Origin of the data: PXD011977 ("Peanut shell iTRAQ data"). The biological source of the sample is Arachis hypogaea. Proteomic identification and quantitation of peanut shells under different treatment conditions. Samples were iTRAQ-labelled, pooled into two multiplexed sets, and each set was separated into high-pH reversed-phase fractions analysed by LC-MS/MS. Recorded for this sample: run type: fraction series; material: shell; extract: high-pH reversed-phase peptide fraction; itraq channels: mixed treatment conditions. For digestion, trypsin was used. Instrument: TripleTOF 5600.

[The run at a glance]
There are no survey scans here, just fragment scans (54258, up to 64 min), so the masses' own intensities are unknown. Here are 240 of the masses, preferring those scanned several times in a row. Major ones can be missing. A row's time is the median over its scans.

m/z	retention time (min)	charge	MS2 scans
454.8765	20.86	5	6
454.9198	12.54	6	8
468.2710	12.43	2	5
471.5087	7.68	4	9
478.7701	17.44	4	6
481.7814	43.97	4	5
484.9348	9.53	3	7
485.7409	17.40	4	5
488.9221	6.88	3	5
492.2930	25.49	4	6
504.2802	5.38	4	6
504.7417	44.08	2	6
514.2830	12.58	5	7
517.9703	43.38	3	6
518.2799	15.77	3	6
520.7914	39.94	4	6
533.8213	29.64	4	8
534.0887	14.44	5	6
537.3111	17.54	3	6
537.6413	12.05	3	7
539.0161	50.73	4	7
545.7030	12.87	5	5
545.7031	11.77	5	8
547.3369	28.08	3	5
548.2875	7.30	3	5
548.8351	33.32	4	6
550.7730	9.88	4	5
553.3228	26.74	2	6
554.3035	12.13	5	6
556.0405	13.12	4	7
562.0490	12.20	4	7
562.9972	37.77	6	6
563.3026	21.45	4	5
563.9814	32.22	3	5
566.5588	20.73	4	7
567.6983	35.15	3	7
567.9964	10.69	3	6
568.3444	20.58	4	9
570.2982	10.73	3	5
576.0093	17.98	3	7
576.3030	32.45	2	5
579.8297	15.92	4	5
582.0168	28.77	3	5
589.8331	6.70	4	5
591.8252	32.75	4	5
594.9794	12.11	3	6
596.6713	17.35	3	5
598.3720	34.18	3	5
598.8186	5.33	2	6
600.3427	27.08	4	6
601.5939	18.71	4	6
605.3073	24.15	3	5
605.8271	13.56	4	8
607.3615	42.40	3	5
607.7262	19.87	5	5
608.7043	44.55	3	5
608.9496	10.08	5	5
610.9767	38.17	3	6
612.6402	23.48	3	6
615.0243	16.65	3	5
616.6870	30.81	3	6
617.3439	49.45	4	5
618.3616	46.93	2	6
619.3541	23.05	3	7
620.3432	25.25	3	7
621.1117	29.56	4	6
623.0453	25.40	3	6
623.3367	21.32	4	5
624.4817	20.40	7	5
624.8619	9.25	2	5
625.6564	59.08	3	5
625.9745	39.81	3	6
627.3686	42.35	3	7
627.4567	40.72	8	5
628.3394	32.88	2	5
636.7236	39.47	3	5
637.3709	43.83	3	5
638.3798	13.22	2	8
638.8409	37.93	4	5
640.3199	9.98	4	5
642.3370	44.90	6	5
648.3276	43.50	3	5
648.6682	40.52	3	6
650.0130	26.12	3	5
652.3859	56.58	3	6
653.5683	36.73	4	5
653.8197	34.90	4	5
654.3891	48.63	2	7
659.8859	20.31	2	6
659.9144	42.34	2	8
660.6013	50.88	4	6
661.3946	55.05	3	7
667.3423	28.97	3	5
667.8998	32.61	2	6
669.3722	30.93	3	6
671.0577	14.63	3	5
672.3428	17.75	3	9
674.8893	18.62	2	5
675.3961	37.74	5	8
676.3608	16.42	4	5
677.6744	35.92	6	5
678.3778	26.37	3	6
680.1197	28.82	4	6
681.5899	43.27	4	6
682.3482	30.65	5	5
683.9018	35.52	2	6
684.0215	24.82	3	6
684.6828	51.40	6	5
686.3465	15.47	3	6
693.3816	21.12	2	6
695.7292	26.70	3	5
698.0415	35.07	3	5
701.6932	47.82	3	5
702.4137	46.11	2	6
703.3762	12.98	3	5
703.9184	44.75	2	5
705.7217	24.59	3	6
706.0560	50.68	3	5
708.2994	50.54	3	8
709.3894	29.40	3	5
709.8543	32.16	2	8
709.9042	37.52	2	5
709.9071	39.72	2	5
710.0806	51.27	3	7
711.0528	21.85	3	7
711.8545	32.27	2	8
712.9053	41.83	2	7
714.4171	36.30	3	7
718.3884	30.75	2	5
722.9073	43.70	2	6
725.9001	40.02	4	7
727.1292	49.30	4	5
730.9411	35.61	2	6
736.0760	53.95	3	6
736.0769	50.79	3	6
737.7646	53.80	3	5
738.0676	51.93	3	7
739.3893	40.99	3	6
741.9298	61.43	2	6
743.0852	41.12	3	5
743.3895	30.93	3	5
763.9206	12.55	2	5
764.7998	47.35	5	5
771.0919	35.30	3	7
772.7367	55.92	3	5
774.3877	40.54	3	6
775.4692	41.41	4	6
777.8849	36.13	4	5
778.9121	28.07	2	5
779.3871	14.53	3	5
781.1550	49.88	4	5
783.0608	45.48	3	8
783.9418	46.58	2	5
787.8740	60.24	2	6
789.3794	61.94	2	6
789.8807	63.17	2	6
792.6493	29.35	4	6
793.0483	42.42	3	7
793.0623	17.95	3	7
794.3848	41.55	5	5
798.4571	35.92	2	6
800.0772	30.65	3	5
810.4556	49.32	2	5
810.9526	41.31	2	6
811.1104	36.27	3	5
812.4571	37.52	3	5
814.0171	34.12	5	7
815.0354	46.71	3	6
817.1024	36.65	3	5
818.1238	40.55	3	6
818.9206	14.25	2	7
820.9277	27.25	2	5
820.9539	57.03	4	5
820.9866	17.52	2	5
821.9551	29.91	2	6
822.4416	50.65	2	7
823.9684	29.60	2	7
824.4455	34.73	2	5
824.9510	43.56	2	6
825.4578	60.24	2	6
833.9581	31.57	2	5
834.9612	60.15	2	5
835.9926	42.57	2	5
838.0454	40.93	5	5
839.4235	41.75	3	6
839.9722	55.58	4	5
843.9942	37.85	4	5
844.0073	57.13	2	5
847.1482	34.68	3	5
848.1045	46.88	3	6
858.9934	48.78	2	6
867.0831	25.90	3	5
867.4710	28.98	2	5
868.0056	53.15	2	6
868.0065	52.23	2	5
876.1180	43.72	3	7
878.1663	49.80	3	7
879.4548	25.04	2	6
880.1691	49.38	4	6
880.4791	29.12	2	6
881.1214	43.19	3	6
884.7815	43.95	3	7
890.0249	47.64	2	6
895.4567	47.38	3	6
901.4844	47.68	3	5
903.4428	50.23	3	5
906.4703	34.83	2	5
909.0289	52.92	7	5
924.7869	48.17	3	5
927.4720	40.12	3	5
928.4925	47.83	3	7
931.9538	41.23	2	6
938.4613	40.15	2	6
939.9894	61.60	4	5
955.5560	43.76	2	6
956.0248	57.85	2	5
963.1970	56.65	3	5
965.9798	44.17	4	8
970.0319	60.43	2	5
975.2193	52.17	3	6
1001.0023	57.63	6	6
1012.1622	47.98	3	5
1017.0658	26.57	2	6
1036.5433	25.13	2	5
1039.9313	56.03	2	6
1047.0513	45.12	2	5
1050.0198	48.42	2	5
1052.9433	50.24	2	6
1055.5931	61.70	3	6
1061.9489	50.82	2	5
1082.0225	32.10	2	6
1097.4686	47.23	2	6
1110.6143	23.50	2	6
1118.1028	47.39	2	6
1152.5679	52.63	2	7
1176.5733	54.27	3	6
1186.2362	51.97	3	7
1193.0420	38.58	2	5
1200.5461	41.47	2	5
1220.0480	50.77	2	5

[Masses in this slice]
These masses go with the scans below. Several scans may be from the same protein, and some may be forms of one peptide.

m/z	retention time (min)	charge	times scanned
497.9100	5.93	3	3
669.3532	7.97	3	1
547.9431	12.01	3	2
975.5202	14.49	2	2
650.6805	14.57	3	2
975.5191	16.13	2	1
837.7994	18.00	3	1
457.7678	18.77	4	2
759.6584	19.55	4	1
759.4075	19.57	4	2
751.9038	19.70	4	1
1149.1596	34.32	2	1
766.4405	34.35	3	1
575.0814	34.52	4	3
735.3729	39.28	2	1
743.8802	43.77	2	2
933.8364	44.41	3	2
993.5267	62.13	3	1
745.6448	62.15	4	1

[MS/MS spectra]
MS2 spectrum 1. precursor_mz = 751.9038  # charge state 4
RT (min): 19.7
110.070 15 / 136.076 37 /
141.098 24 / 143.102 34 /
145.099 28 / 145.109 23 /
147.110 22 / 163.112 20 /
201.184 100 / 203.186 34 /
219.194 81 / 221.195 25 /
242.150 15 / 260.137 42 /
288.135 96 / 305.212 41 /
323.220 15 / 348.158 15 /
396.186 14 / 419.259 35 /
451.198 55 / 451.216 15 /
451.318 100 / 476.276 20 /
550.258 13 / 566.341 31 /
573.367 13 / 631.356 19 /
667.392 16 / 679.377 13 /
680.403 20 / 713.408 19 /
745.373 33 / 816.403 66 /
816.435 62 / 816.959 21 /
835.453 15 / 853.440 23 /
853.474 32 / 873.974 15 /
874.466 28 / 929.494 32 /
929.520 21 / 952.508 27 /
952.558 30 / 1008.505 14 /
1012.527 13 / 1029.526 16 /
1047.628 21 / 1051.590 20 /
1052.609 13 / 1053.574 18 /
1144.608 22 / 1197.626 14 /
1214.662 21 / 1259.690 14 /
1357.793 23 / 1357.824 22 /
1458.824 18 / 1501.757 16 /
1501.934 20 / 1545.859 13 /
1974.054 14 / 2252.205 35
Identified fragments:
451.318: y1
816.403: b6
305.212: tag ion
419.259: b1
745.373: b5
929.494: b7
566.341: y2
874.466: y10(2+)
1357.793: y6
1144.608: b9
816.959: y9(2+)
476.276: b2
713.408: y3
1458.824: y7
1545.859: y8
573.367: y4(2+)
1012.527: b8-18
Top hit: [iTRAQ8plex]-NGPGN[Deamidated]ALTNLDSSTPDK[iTRAQ8plex]FDK[iTRAQ8plex]
Match probability: 0.90
Runners-up: none

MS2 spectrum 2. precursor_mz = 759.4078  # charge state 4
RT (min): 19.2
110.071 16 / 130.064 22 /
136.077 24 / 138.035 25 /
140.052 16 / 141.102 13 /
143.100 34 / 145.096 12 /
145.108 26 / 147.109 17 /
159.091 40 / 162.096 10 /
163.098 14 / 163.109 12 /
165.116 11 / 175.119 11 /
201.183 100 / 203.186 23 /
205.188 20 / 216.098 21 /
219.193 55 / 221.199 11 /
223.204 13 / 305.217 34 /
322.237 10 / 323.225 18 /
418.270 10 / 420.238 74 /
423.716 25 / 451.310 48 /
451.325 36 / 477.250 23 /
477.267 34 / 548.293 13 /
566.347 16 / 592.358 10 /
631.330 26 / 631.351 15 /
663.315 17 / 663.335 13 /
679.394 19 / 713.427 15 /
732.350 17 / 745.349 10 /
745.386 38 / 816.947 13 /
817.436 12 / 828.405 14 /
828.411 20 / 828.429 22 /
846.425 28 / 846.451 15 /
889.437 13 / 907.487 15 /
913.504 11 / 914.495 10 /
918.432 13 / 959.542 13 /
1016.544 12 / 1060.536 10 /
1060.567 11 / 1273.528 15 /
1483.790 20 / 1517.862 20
Identified fragments:
420.238: b1
745.386: b5
451.325: y1
477.267: b2
846.425: b6
631.330: b4
828.411: b6-18
679.394: y6(2+)
566.347: y2
713.427: y3
907.487: int(PDK[iTRAQ8plex]FD)
816.947: y9(2+)
1060.567: b8
Top hit: [iTRAQ8plex]-N[Deamidated]GPGNTLTNLDSSTPDK[iTRAQ8plex]FDK[iTRAQ8plex]
Match probability: 0.99
Runners-up: none

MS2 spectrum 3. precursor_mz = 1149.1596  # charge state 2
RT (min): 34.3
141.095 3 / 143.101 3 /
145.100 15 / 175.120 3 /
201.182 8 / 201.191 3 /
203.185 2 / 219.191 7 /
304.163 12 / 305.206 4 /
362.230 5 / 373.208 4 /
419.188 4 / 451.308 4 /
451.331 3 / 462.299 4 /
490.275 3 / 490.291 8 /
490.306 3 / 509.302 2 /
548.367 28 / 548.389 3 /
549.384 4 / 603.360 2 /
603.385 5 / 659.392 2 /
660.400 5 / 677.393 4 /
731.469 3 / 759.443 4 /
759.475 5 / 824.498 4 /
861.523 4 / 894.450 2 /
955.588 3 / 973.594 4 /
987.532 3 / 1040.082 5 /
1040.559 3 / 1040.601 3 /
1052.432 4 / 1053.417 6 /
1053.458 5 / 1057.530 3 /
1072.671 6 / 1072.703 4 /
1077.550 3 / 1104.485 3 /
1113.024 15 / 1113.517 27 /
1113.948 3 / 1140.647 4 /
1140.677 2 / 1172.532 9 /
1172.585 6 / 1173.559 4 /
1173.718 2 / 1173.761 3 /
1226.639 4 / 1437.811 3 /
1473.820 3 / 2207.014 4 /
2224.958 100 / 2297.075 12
Identified fragments:
548.367: y2
490.291: b2
1072.671: b8
603.385: b3
660.400: b4
362.230: b1
759.475: b5
1140.647: precursor-17(2+)
973.594: b7
462.299: a2
1437.811: y9
955.588: b7-18
987.532: y5
1473.820: b11
731.469: a5
1173.718: b9
659.392: y3-18
Top hit: [iTRAQ8plex]-GQIGVTLVTHYFEPK[iTRAQ8plex]
Match probability: 0.99
Runners-up: none

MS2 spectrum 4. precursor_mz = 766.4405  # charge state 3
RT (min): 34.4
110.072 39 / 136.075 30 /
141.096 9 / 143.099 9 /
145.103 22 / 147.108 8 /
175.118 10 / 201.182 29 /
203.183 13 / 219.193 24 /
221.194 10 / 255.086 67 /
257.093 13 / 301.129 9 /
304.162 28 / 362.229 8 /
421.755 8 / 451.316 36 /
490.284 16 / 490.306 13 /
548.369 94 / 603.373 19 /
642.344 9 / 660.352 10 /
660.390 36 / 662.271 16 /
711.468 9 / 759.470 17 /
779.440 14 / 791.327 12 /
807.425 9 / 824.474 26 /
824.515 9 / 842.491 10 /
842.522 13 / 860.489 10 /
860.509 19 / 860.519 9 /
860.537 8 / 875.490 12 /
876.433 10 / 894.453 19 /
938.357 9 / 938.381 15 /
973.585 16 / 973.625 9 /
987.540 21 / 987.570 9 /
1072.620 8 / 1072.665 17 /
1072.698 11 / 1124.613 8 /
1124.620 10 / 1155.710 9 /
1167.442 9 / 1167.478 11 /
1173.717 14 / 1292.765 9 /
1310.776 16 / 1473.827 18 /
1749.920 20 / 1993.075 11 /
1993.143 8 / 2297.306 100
The same neutral mass as scan 3, in a different charge state and at about the same time. The peaks in common include that scan's b4, b5, b7, b8, b9, b11, y2 and y5.
Identified fragments:
2297.306: precursor
548.369: y2
110.072: imm(H)
660.390: b4
451.316: y1
136.075: imm(Y)
824.474: y4
987.540: y5
1749.920: b13
603.373: b3
1473.827: b11
759.470: b5
1072.665: b8
490.284: b2
1310.776: b10
973.585: b7
1173.717: b9
875.490: b13(2+)
842.491: b6-18
1292.765: b10-18
301.129: int(HY)
860.519: b6
1155.710: b9-18
362.229: b1
1124.613: y6
Top hit: [iTRAQ8plex]-GQIGVTLVTHYFEPK[iTRAQ8plex]
Match probability: 0.99
Runners-up: none

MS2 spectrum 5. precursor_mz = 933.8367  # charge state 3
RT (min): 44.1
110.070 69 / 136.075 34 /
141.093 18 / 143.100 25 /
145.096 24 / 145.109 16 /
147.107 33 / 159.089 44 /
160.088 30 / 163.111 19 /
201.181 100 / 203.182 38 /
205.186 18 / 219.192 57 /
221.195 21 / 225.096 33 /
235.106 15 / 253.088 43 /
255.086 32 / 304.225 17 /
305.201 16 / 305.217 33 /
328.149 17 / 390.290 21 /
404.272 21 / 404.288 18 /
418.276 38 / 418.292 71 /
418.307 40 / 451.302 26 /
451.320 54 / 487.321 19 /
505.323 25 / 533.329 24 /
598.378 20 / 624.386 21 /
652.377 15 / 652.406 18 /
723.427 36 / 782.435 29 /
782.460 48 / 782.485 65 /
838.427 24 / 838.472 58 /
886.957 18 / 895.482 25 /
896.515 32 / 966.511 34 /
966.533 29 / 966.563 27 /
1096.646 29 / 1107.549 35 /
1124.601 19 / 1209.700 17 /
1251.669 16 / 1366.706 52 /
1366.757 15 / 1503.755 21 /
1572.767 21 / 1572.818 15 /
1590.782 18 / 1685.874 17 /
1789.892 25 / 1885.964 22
Identified fragments: no assignments
Top hit: none found

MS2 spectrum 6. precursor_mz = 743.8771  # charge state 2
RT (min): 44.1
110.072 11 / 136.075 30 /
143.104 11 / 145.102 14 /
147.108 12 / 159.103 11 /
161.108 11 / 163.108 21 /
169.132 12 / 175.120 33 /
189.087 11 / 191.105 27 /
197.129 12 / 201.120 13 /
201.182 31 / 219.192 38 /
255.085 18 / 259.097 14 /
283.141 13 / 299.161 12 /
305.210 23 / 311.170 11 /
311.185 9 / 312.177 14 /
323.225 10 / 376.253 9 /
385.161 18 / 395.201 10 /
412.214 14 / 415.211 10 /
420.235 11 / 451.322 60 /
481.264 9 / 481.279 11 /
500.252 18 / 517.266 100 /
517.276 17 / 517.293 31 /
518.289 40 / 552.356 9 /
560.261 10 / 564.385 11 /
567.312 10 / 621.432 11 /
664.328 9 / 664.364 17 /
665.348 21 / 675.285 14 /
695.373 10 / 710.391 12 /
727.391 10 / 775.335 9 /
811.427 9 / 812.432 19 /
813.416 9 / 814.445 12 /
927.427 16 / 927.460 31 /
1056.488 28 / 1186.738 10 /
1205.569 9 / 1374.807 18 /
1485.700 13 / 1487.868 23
Identified fragments: no assignments
Top hit: no reliable match

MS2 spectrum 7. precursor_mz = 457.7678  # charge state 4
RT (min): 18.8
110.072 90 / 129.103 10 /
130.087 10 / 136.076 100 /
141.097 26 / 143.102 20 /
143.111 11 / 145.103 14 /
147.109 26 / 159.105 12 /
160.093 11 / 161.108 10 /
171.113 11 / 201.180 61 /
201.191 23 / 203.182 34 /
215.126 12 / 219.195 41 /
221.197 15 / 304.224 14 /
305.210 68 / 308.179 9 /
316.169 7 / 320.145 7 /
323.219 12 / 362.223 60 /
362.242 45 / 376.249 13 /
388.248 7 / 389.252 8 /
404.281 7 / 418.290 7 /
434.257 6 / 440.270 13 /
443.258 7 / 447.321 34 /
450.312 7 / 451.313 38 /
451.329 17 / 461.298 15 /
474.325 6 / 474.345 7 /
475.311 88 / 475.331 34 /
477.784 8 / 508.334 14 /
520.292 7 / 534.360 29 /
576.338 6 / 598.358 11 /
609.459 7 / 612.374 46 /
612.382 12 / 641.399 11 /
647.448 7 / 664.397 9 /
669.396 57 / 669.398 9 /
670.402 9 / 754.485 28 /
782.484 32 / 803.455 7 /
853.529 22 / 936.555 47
Identified fragments:
136.076: imm(Y)
110.072: imm(H)
475.311: b2
305.210: tag ion
936.555: b7-18
612.374: b3
451.313: y1
447.321: a2
782.484: b5
754.485: a5
853.529: b6
598.358: y2
641.399: a4
669.398: b4
477.784: b7(2+)
Top hit: [iTRAQ8plex]-GIHGLATYIM[Oxidation]K[iTRAQ8plex]
Match probability: 0.99
Runners-up: none

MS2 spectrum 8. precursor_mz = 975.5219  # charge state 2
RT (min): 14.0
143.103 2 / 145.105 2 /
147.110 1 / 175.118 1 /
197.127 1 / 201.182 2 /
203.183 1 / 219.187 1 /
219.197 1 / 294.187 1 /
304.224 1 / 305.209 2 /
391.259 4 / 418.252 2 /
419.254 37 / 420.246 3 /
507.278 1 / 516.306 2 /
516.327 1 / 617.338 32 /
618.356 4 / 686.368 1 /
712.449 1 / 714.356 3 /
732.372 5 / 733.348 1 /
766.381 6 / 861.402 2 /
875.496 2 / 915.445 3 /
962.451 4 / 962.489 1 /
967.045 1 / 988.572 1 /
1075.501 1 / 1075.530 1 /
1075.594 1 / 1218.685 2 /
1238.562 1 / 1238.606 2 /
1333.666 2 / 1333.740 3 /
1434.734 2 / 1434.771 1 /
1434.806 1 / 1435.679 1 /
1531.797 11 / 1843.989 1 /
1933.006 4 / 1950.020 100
Identified fragments:
1950.020: precursor
419.254: b1
617.338: y6
1531.797: y14
766.381: y14(2+)
732.372: y7
391.259: a1
962.451: y9
714.356: y7-18
516.306: b2
1434.734: y13
1238.606: y11
861.402: y8
1218.685: b8
875.496: b5
1075.530: y10
197.127: int(PV)
175.118: y1
988.572: b6
Top hit: [iTRAQ8plex]-NPPVYITEN[Deamidated]GVAQSR
Match probability: 0.99
Runners-up: none

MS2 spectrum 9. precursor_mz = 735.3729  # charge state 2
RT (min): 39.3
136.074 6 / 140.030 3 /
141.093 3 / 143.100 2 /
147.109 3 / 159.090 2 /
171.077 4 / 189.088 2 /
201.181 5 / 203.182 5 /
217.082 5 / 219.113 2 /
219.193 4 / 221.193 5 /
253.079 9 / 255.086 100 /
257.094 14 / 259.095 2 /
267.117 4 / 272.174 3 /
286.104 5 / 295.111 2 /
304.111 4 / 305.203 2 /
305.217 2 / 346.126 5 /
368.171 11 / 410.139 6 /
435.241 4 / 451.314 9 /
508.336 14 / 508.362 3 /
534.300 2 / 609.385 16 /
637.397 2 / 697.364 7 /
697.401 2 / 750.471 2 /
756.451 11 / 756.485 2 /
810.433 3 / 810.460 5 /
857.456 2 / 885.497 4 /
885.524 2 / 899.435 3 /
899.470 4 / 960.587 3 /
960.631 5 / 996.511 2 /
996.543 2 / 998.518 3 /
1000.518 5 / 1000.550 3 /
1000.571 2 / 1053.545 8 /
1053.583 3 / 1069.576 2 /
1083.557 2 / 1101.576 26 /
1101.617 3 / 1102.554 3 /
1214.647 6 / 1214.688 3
Identified fragments:
1053.545: y8
697.364: y5
136.074: imm(Y)
286.104: b3-18
810.460: y6
171.077: b2-18
304.111: b3
435.241: y3
272.174: y2
189.088: b2
159.090: imm(W)
534.300: y4
996.543: y7
Top hit: STDLGWLYVYPR
Match probability: 0.90
Runners-up: none

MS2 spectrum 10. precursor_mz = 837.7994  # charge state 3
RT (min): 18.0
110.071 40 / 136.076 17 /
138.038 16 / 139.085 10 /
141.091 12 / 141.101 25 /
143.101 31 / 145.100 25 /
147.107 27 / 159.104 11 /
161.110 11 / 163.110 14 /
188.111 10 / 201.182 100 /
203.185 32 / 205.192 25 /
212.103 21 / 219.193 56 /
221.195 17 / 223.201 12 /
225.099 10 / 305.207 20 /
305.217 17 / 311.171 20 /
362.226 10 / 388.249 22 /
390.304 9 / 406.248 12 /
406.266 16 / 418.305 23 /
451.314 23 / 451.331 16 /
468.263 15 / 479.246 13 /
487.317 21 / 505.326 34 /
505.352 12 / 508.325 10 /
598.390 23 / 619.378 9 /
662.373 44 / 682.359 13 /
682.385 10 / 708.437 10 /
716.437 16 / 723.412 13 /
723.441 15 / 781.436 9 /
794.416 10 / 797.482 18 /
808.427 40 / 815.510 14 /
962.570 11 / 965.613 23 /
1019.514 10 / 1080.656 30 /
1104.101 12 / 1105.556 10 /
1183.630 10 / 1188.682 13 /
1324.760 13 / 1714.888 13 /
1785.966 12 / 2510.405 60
Identified fragments:
662.373: b6(2+)
808.427: b8(2+)
1080.656: b4
418.305: b1
451.314: y1
965.613: b3
598.390: y2
797.482: y4
136.076: imm(Y)
1714.888: b9
1785.966: b10
708.437: y3-18
390.304: a1
Top hit: [iTRAQ8plex]-IK[iTRAQ8plex]DDQDYEVAQFK[iTRAQ8plex]
Match probability: 0.99
Runners-up: none

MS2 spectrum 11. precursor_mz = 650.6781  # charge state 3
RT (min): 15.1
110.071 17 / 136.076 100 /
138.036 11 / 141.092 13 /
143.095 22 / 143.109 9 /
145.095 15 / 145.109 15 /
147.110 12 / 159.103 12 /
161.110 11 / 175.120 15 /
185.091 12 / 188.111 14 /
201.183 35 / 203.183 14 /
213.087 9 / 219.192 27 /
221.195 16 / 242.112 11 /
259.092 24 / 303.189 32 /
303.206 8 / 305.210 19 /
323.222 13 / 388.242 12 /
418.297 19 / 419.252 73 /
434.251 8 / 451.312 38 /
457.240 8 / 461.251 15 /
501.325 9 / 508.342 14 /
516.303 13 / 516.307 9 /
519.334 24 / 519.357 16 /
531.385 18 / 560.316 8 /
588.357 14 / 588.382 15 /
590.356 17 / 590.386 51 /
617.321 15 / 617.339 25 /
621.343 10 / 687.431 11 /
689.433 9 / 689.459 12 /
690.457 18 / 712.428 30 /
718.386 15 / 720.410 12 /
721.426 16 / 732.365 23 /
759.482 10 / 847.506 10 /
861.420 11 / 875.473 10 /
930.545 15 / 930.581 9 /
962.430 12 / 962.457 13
Same neutral mass as scan 8, in a different charge state. Shared peaks include that scan's b1, b2, y1, y6, y7, y8 and y9.
Identified fragments:
136.076: imm(Y)
419.252: b1
712.428: b4
617.339: y6
732.365: y7
461.251: y4
175.120: y1
962.457: y9
861.420: y8
516.307: b2
560.316: y5
Top hit: [iTRAQ8plex]-NPPVYITEN[Deamidated]GVAQSR
Match probability: 0.99
Runners-up: none

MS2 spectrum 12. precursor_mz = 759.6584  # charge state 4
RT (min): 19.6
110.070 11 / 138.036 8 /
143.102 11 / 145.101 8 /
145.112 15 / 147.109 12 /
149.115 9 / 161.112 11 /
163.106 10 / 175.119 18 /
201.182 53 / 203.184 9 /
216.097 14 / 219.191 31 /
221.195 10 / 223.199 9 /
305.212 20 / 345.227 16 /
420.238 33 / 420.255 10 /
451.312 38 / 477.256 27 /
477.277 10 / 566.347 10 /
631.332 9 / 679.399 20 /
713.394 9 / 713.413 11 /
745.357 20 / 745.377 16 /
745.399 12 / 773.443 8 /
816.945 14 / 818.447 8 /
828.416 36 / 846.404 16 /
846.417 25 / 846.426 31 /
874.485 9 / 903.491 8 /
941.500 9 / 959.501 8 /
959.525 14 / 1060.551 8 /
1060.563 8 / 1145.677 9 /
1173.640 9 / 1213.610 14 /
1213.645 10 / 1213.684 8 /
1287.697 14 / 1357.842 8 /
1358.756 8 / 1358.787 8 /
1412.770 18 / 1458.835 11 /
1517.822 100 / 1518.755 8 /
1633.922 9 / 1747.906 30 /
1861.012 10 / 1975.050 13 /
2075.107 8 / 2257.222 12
Identified fragments:
451.312: y1
828.416: b6-18
420.238: b1
846.426: b6
1747.906: y10
477.256: b2
679.399: y6(2+)
305.212: tag ion
745.377: b5
816.945: y9(2+)
1287.697: b10
1975.050: y12
713.413: y3
1458.835: y7
1861.012: y11
566.347: y2
874.485: y10(2+)
941.500: b7-18
631.332: b4
1060.563: b8
773.443: y8(2+)
959.501: b7
Top hit: [iTRAQ8plex]-N[Deamidated]GPGNTLTNLDSSTPDK[iTRAQ8plex]FDK[iTRAQ8plex] picked at isotope +1
Match probability: 0.85
Runners-up: none

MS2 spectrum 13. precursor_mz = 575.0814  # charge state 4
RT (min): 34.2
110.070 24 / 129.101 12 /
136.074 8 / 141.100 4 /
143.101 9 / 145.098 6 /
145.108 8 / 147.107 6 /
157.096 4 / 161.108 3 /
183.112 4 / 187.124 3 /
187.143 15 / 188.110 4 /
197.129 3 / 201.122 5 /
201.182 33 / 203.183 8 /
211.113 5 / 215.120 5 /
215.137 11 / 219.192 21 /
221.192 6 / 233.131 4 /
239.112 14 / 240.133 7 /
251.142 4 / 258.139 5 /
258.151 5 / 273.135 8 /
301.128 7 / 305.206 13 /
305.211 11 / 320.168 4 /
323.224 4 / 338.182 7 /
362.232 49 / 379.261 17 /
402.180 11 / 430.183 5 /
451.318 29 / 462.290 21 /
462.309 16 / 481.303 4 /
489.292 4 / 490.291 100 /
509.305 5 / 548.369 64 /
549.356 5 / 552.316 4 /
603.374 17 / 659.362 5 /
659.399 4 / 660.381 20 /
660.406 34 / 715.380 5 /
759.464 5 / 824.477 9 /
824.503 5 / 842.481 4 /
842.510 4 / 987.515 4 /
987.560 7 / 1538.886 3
The same neutral mass as scan 4, at another charge and at about the same time. The peaks in common include that scan's b1, b2, b3, b4, b5, y1, y2 and y4.
Identified fragments:
490.291: b2
548.369: y2
362.232: b1
660.406: b4
451.318: y1
110.070: imm(H)
462.290: a2
660.381: y3-17
603.374: b3
187.143: int(TL-28)
239.112: int(TH)
129.101: int(GV-28)
305.211: tag ion
215.137: int(TL)
824.477: y4
273.135: int(HY-28)
136.074: imm(Y)
338.182: int(VTH)
301.128: int(HY)
201.122: int(VT)
759.464: b5
320.168: int(VTH-18)
659.399: y3-18
157.096: int(GV)
842.510: b6-18
183.112: int(VT-18)
197.129: int(TL-18)
Top hit: [iTRAQ8plex]-GQIGVTLVTHYFEPK[iTRAQ8plex]
Match probability: 0.99
Runners-up: none

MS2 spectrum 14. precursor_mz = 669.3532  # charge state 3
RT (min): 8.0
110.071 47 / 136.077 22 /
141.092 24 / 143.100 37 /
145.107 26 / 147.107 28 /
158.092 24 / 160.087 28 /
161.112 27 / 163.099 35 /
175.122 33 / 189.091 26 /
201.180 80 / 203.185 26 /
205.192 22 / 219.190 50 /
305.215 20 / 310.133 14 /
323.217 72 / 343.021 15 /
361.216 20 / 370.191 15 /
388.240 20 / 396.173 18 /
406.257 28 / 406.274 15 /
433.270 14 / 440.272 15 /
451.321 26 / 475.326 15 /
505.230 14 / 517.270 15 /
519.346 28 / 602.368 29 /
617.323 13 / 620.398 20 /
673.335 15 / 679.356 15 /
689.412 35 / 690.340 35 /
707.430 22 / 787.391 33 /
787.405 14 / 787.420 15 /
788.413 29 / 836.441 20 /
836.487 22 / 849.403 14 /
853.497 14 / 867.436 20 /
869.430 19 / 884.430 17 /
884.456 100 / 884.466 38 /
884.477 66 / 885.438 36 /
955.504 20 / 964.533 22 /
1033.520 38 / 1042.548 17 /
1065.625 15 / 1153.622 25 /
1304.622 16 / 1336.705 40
Identified fragments:
884.456: y8
690.340: y6
689.412: b4-18
175.122: y1
519.346: b2
406.257: b1
158.092: y1-17
964.533: b6
707.430: b4
836.487: b5
305.215: tag ion
620.398: b3
867.436: y8-17
955.504: y9
1042.548: y10
673.335: y6-17
787.405: y7
Top hit: [iTRAQ8plex]-TITSEQSAPPNSNSIR
Match probability: 0.99
Runners-up: none

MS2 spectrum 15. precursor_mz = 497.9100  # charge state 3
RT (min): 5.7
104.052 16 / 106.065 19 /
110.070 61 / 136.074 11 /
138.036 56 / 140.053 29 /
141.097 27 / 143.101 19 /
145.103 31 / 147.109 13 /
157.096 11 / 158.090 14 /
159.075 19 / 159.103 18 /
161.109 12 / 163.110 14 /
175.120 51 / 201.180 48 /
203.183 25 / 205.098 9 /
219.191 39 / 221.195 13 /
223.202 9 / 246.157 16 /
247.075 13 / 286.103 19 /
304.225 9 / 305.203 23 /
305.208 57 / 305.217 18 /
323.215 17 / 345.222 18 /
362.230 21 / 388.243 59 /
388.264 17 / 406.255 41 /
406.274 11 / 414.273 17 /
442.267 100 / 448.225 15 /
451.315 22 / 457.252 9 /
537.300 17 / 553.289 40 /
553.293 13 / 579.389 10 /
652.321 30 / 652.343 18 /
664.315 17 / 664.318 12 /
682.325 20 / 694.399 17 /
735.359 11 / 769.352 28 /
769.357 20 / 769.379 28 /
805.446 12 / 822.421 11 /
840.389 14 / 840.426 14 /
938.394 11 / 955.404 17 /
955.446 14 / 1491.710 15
Identified fragments: no assignments
Top hit: unknown

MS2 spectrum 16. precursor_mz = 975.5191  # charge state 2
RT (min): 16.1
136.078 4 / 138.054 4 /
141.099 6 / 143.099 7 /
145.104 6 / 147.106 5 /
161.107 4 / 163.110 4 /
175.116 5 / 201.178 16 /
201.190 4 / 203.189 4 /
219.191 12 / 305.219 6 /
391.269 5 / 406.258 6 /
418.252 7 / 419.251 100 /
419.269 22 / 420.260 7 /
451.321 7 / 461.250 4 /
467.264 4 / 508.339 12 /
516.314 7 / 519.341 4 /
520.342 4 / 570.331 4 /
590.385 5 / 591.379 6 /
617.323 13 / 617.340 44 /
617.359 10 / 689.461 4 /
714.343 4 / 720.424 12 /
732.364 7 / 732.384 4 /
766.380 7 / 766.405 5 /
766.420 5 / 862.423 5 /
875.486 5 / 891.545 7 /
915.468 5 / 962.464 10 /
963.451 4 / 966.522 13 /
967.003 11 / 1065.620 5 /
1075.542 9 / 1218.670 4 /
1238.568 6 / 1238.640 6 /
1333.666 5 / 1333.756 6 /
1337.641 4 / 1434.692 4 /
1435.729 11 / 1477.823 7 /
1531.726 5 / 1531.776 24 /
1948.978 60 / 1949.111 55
Same precursor as scan 8, but 2 min later. The peaks in common include scan 8's b8, y1, y6, y7, y9, y10, y14 and y14(2+).
Identified fragments:
419.251: b1
617.340: y6
1531.776: y14
966.522: precursor-18(2+)
967.003: precursor-17(2+)
962.464: y9
1075.542: y10
516.314: b2
732.364: y7
766.380: y14(2+)
875.486: b5
175.116: y1
714.343: y7-18
570.331: int(PPVYI)
136.078: imm(Y)
1218.670: b8
461.250: y4
Top hit: [iTRAQ8plex]-NPPVYITEN[Deamidated]GVAQSR
Match probability: 0.99
Runners-up: none

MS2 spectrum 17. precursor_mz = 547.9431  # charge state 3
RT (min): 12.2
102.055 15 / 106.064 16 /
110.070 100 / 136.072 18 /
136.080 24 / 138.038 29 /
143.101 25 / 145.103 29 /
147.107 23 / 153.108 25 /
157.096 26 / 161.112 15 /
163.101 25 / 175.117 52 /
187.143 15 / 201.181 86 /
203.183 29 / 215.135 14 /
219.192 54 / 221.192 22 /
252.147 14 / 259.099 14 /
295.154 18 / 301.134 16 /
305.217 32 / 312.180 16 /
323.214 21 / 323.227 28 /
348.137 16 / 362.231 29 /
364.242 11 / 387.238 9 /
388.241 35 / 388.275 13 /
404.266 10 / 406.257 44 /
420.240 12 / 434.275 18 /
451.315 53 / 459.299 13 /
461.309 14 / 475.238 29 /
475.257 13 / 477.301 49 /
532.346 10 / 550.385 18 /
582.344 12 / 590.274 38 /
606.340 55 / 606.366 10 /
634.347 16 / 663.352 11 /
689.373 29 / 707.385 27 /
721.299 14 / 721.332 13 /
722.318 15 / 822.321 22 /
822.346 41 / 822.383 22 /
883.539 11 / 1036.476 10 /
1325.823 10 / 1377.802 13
Identified fragments:
110.070: imm(H)
606.340: b3
175.117: y1
477.301: b2
406.257: b1
822.346: y6
590.274: y4
475.238: y3
689.373: b4-18
707.385: b4
295.154: y2-17
136.072: imm(Y)
312.180: y2
102.055: imm(E)
721.299: y5
1036.476: y8
Top hit: [iTRAQ8plex]-TAETLTMDYHR
Match probability: 0.99
Runners-up: none

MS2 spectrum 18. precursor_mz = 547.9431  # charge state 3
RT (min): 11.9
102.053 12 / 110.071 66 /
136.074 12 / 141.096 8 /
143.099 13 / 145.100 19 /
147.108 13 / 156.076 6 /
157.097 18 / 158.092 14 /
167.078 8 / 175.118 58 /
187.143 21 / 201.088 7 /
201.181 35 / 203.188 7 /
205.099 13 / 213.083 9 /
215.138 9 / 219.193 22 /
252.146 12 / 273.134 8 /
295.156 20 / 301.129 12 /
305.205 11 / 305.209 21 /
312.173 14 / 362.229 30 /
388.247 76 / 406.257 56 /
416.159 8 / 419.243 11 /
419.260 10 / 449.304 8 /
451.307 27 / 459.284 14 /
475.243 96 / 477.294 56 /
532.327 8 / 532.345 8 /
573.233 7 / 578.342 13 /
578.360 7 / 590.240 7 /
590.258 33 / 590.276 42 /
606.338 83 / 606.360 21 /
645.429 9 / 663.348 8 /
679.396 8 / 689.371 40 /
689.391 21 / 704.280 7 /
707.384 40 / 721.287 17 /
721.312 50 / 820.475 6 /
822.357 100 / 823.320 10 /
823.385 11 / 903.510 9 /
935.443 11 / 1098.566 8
Same precursor as scan 17 and at about the same time. Recurring here: scan 17's b3, b4, y1, y2, y3, y4, y5 and y6.
Identified fragments:
822.357: y6
475.243: y3
606.338: b3
110.071: imm(H)
175.118: y1
477.294: b2
406.257: b1
721.312: y5
590.276: y4
689.371: b4-18
707.384: b4
187.143: int(TL-28)
295.156: y2-17
158.092: y1-17
312.173: y2
459.284: b2-18
578.342: a3
136.074: imm(Y)
301.129: int(YH)
935.443: y7
215.138: int(TL)
903.510: b6-18
679.396: a4
416.159: int(DYH)
273.134: int(YH-28)
449.304: a2
201.088: int(AE)
704.280: y5-17
573.233: y4-17
820.475: b5
Top hit: [iTRAQ8plex]-TAETLTMDYHR
Match probability: 0.99
Runners-up: none

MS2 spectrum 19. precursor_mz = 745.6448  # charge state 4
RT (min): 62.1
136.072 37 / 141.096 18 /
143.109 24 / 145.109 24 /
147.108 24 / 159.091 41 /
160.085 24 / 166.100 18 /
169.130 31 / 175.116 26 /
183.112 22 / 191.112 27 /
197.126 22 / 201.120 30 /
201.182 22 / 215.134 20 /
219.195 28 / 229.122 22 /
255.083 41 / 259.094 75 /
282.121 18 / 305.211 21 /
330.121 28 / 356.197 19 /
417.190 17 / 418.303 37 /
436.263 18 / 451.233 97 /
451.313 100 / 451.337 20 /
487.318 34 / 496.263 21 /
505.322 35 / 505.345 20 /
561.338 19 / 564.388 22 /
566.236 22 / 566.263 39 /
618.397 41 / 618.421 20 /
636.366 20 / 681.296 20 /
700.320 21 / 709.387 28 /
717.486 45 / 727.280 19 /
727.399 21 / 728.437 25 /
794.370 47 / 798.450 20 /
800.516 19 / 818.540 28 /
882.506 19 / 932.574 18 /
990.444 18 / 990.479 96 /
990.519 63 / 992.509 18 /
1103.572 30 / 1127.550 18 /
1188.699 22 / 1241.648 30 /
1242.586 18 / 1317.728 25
Identified fragments:
451.233: y3
990.479: y8
794.370: y6
717.486: b4
566.263: y4
418.303: b1
505.322: b2
487.318: b2-18
1103.572: y9
818.540: b5
175.116: y1
1317.728: b10
1188.699: b9
618.421: b3
681.296: y5
800.516: b5-18
932.574: b6
Top hit: [iTRAQ8plex]-LSLVTNAQGEVMESLLPVLDN[Deamidated]FER
Match probability: 0.99
Runners-up: none

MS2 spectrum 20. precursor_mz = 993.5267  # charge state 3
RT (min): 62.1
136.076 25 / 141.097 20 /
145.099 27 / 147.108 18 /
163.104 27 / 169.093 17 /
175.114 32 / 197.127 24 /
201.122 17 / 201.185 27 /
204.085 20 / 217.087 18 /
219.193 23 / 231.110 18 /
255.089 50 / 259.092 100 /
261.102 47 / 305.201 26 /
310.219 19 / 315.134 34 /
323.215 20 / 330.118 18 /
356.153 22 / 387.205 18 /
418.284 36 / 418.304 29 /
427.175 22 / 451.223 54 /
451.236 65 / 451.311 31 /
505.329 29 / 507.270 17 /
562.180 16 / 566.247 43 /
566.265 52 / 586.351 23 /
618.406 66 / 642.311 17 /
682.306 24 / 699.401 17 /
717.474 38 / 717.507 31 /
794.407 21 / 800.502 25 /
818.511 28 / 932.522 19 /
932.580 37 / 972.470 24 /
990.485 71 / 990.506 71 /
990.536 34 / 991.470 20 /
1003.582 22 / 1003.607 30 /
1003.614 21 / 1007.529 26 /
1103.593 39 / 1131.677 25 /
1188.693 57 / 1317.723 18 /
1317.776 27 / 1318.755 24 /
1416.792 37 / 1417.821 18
Compared with scan 19, the neutral mass is about 0.99 Da lighter. Shared peaks include that scan's b1, b2, b3, b4, b6, b9, b10 and y3.
Identified fragments:
618.406: b3
451.236: y3
1188.693: b9
717.474: b4
932.580: b6
1416.792: b11
1003.607: b7
418.304: b1
505.329: b2
1131.677: b8
972.470: y8-17
1317.723: b10
Top hit: [iTRAQ8plex]-LSLVTNAQGEVMESLLPVLDNFER
Match probability: 0.90
Runners-up: none

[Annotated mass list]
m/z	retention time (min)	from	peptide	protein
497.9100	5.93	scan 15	unknown	-
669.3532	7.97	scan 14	[iTRAQ8plex]-TITSEQSAPPNSNSIR	Peroxidase (A0A445DIR8)
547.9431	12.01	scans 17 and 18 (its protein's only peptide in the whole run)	[iTRAQ8plex]-TAETLTMDYHR	UDP-glucuronate decarboxylase (A0A445E5X8) (rests on one peptide)
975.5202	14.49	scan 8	[iTRAQ8plex]-NPPVYITEN[Deamidated]GVAQSR	Beta-glucosidase (A0A444Y206)
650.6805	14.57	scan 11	[iTRAQ8plex]-NPPVYITEN[Deamidated]GVAQSR	Beta-glucosidase (A0A444Y206)
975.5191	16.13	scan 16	[iTRAQ8plex]-NPPVYITEN[Deamidated]GVAQSR	Beta-glucosidase (A0A444Y206)
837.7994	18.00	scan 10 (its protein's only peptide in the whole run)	[iTRAQ8plex]-IK[iTRAQ8plex]DDQDYEVAQFK[iTRAQ8plex]	Glycosyltransferase (A0A444ZQR5) (rests on one peptide)
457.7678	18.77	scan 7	[iTRAQ8plex]-GIHGLATYIM[Oxidation]K[iTRAQ8plex]	Beta-glucosidase (A0A444Y206)
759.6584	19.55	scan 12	[iTRAQ8plex]-N[Deamidated]GPGNTLTNLDSSTPDK[iTRAQ8plex]FDK[iTRAQ8plex] picked at isotope +1	Peroxidase (A0A445DIR8)
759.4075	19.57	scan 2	[iTRAQ8plex]-N[Deamidated]GPGNTLTNLDSSTPDK[iTRAQ8plex]FDK[iTRAQ8plex]	Peroxidase (A0A445DIR8)
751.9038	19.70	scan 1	[iTRAQ8plex]-NGPGN[Deamidated]ALTNLDSSTPDK[iTRAQ8plex]FDK[iTRAQ8plex]	a variant or close relative of Peroxidase (A0A445DIR8)
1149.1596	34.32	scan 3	[iTRAQ8plex]-GQIGVTLVTHYFEPK[iTRAQ8plex]	Beta-glucosidase (A0A444Y206)
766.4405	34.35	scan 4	[iTRAQ8plex]-GQIGVTLVTHYFEPK[iTRAQ8plex]	Beta-glucosidase (A0A444Y206)
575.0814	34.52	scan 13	[iTRAQ8plex]-GQIGVTLVTHYFEPK[iTRAQ8plex]	Beta-glucosidase (A0A444Y206)
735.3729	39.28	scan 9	STDLGWLYVYPR	Beta-glucosidase (A0A444Y206)
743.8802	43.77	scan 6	unknown	-
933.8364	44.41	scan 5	unknown	-
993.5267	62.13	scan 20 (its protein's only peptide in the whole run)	[iTRAQ8plex]-LSLVTNAQGEVMESLLPVLDNFER	GrpE protein homolog (A0A444X0M6) (rests on one peptide)
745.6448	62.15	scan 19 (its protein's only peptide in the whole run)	[iTRAQ8plex]-LSLVTNAQGEVMESLLPVLDN[Deamidated]FER	GrpE protein homolog (A0A444X0M6) (rests on one peptide)

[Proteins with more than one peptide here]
- Scans 1, 2, 12 and 14: 3 peptides of Peroxidase (Ahy_A04g020871, A0A445DIR8) or of its close relatives.
- Scans 3, 4, 7, 8, 9, 11, 13 and 16: 4 peptides of Beta-glucosidase (Ahy_B08g091286, A0A444Y206). These scans cover residues 280-294, 395-417 and 421-435 of its 521 residues.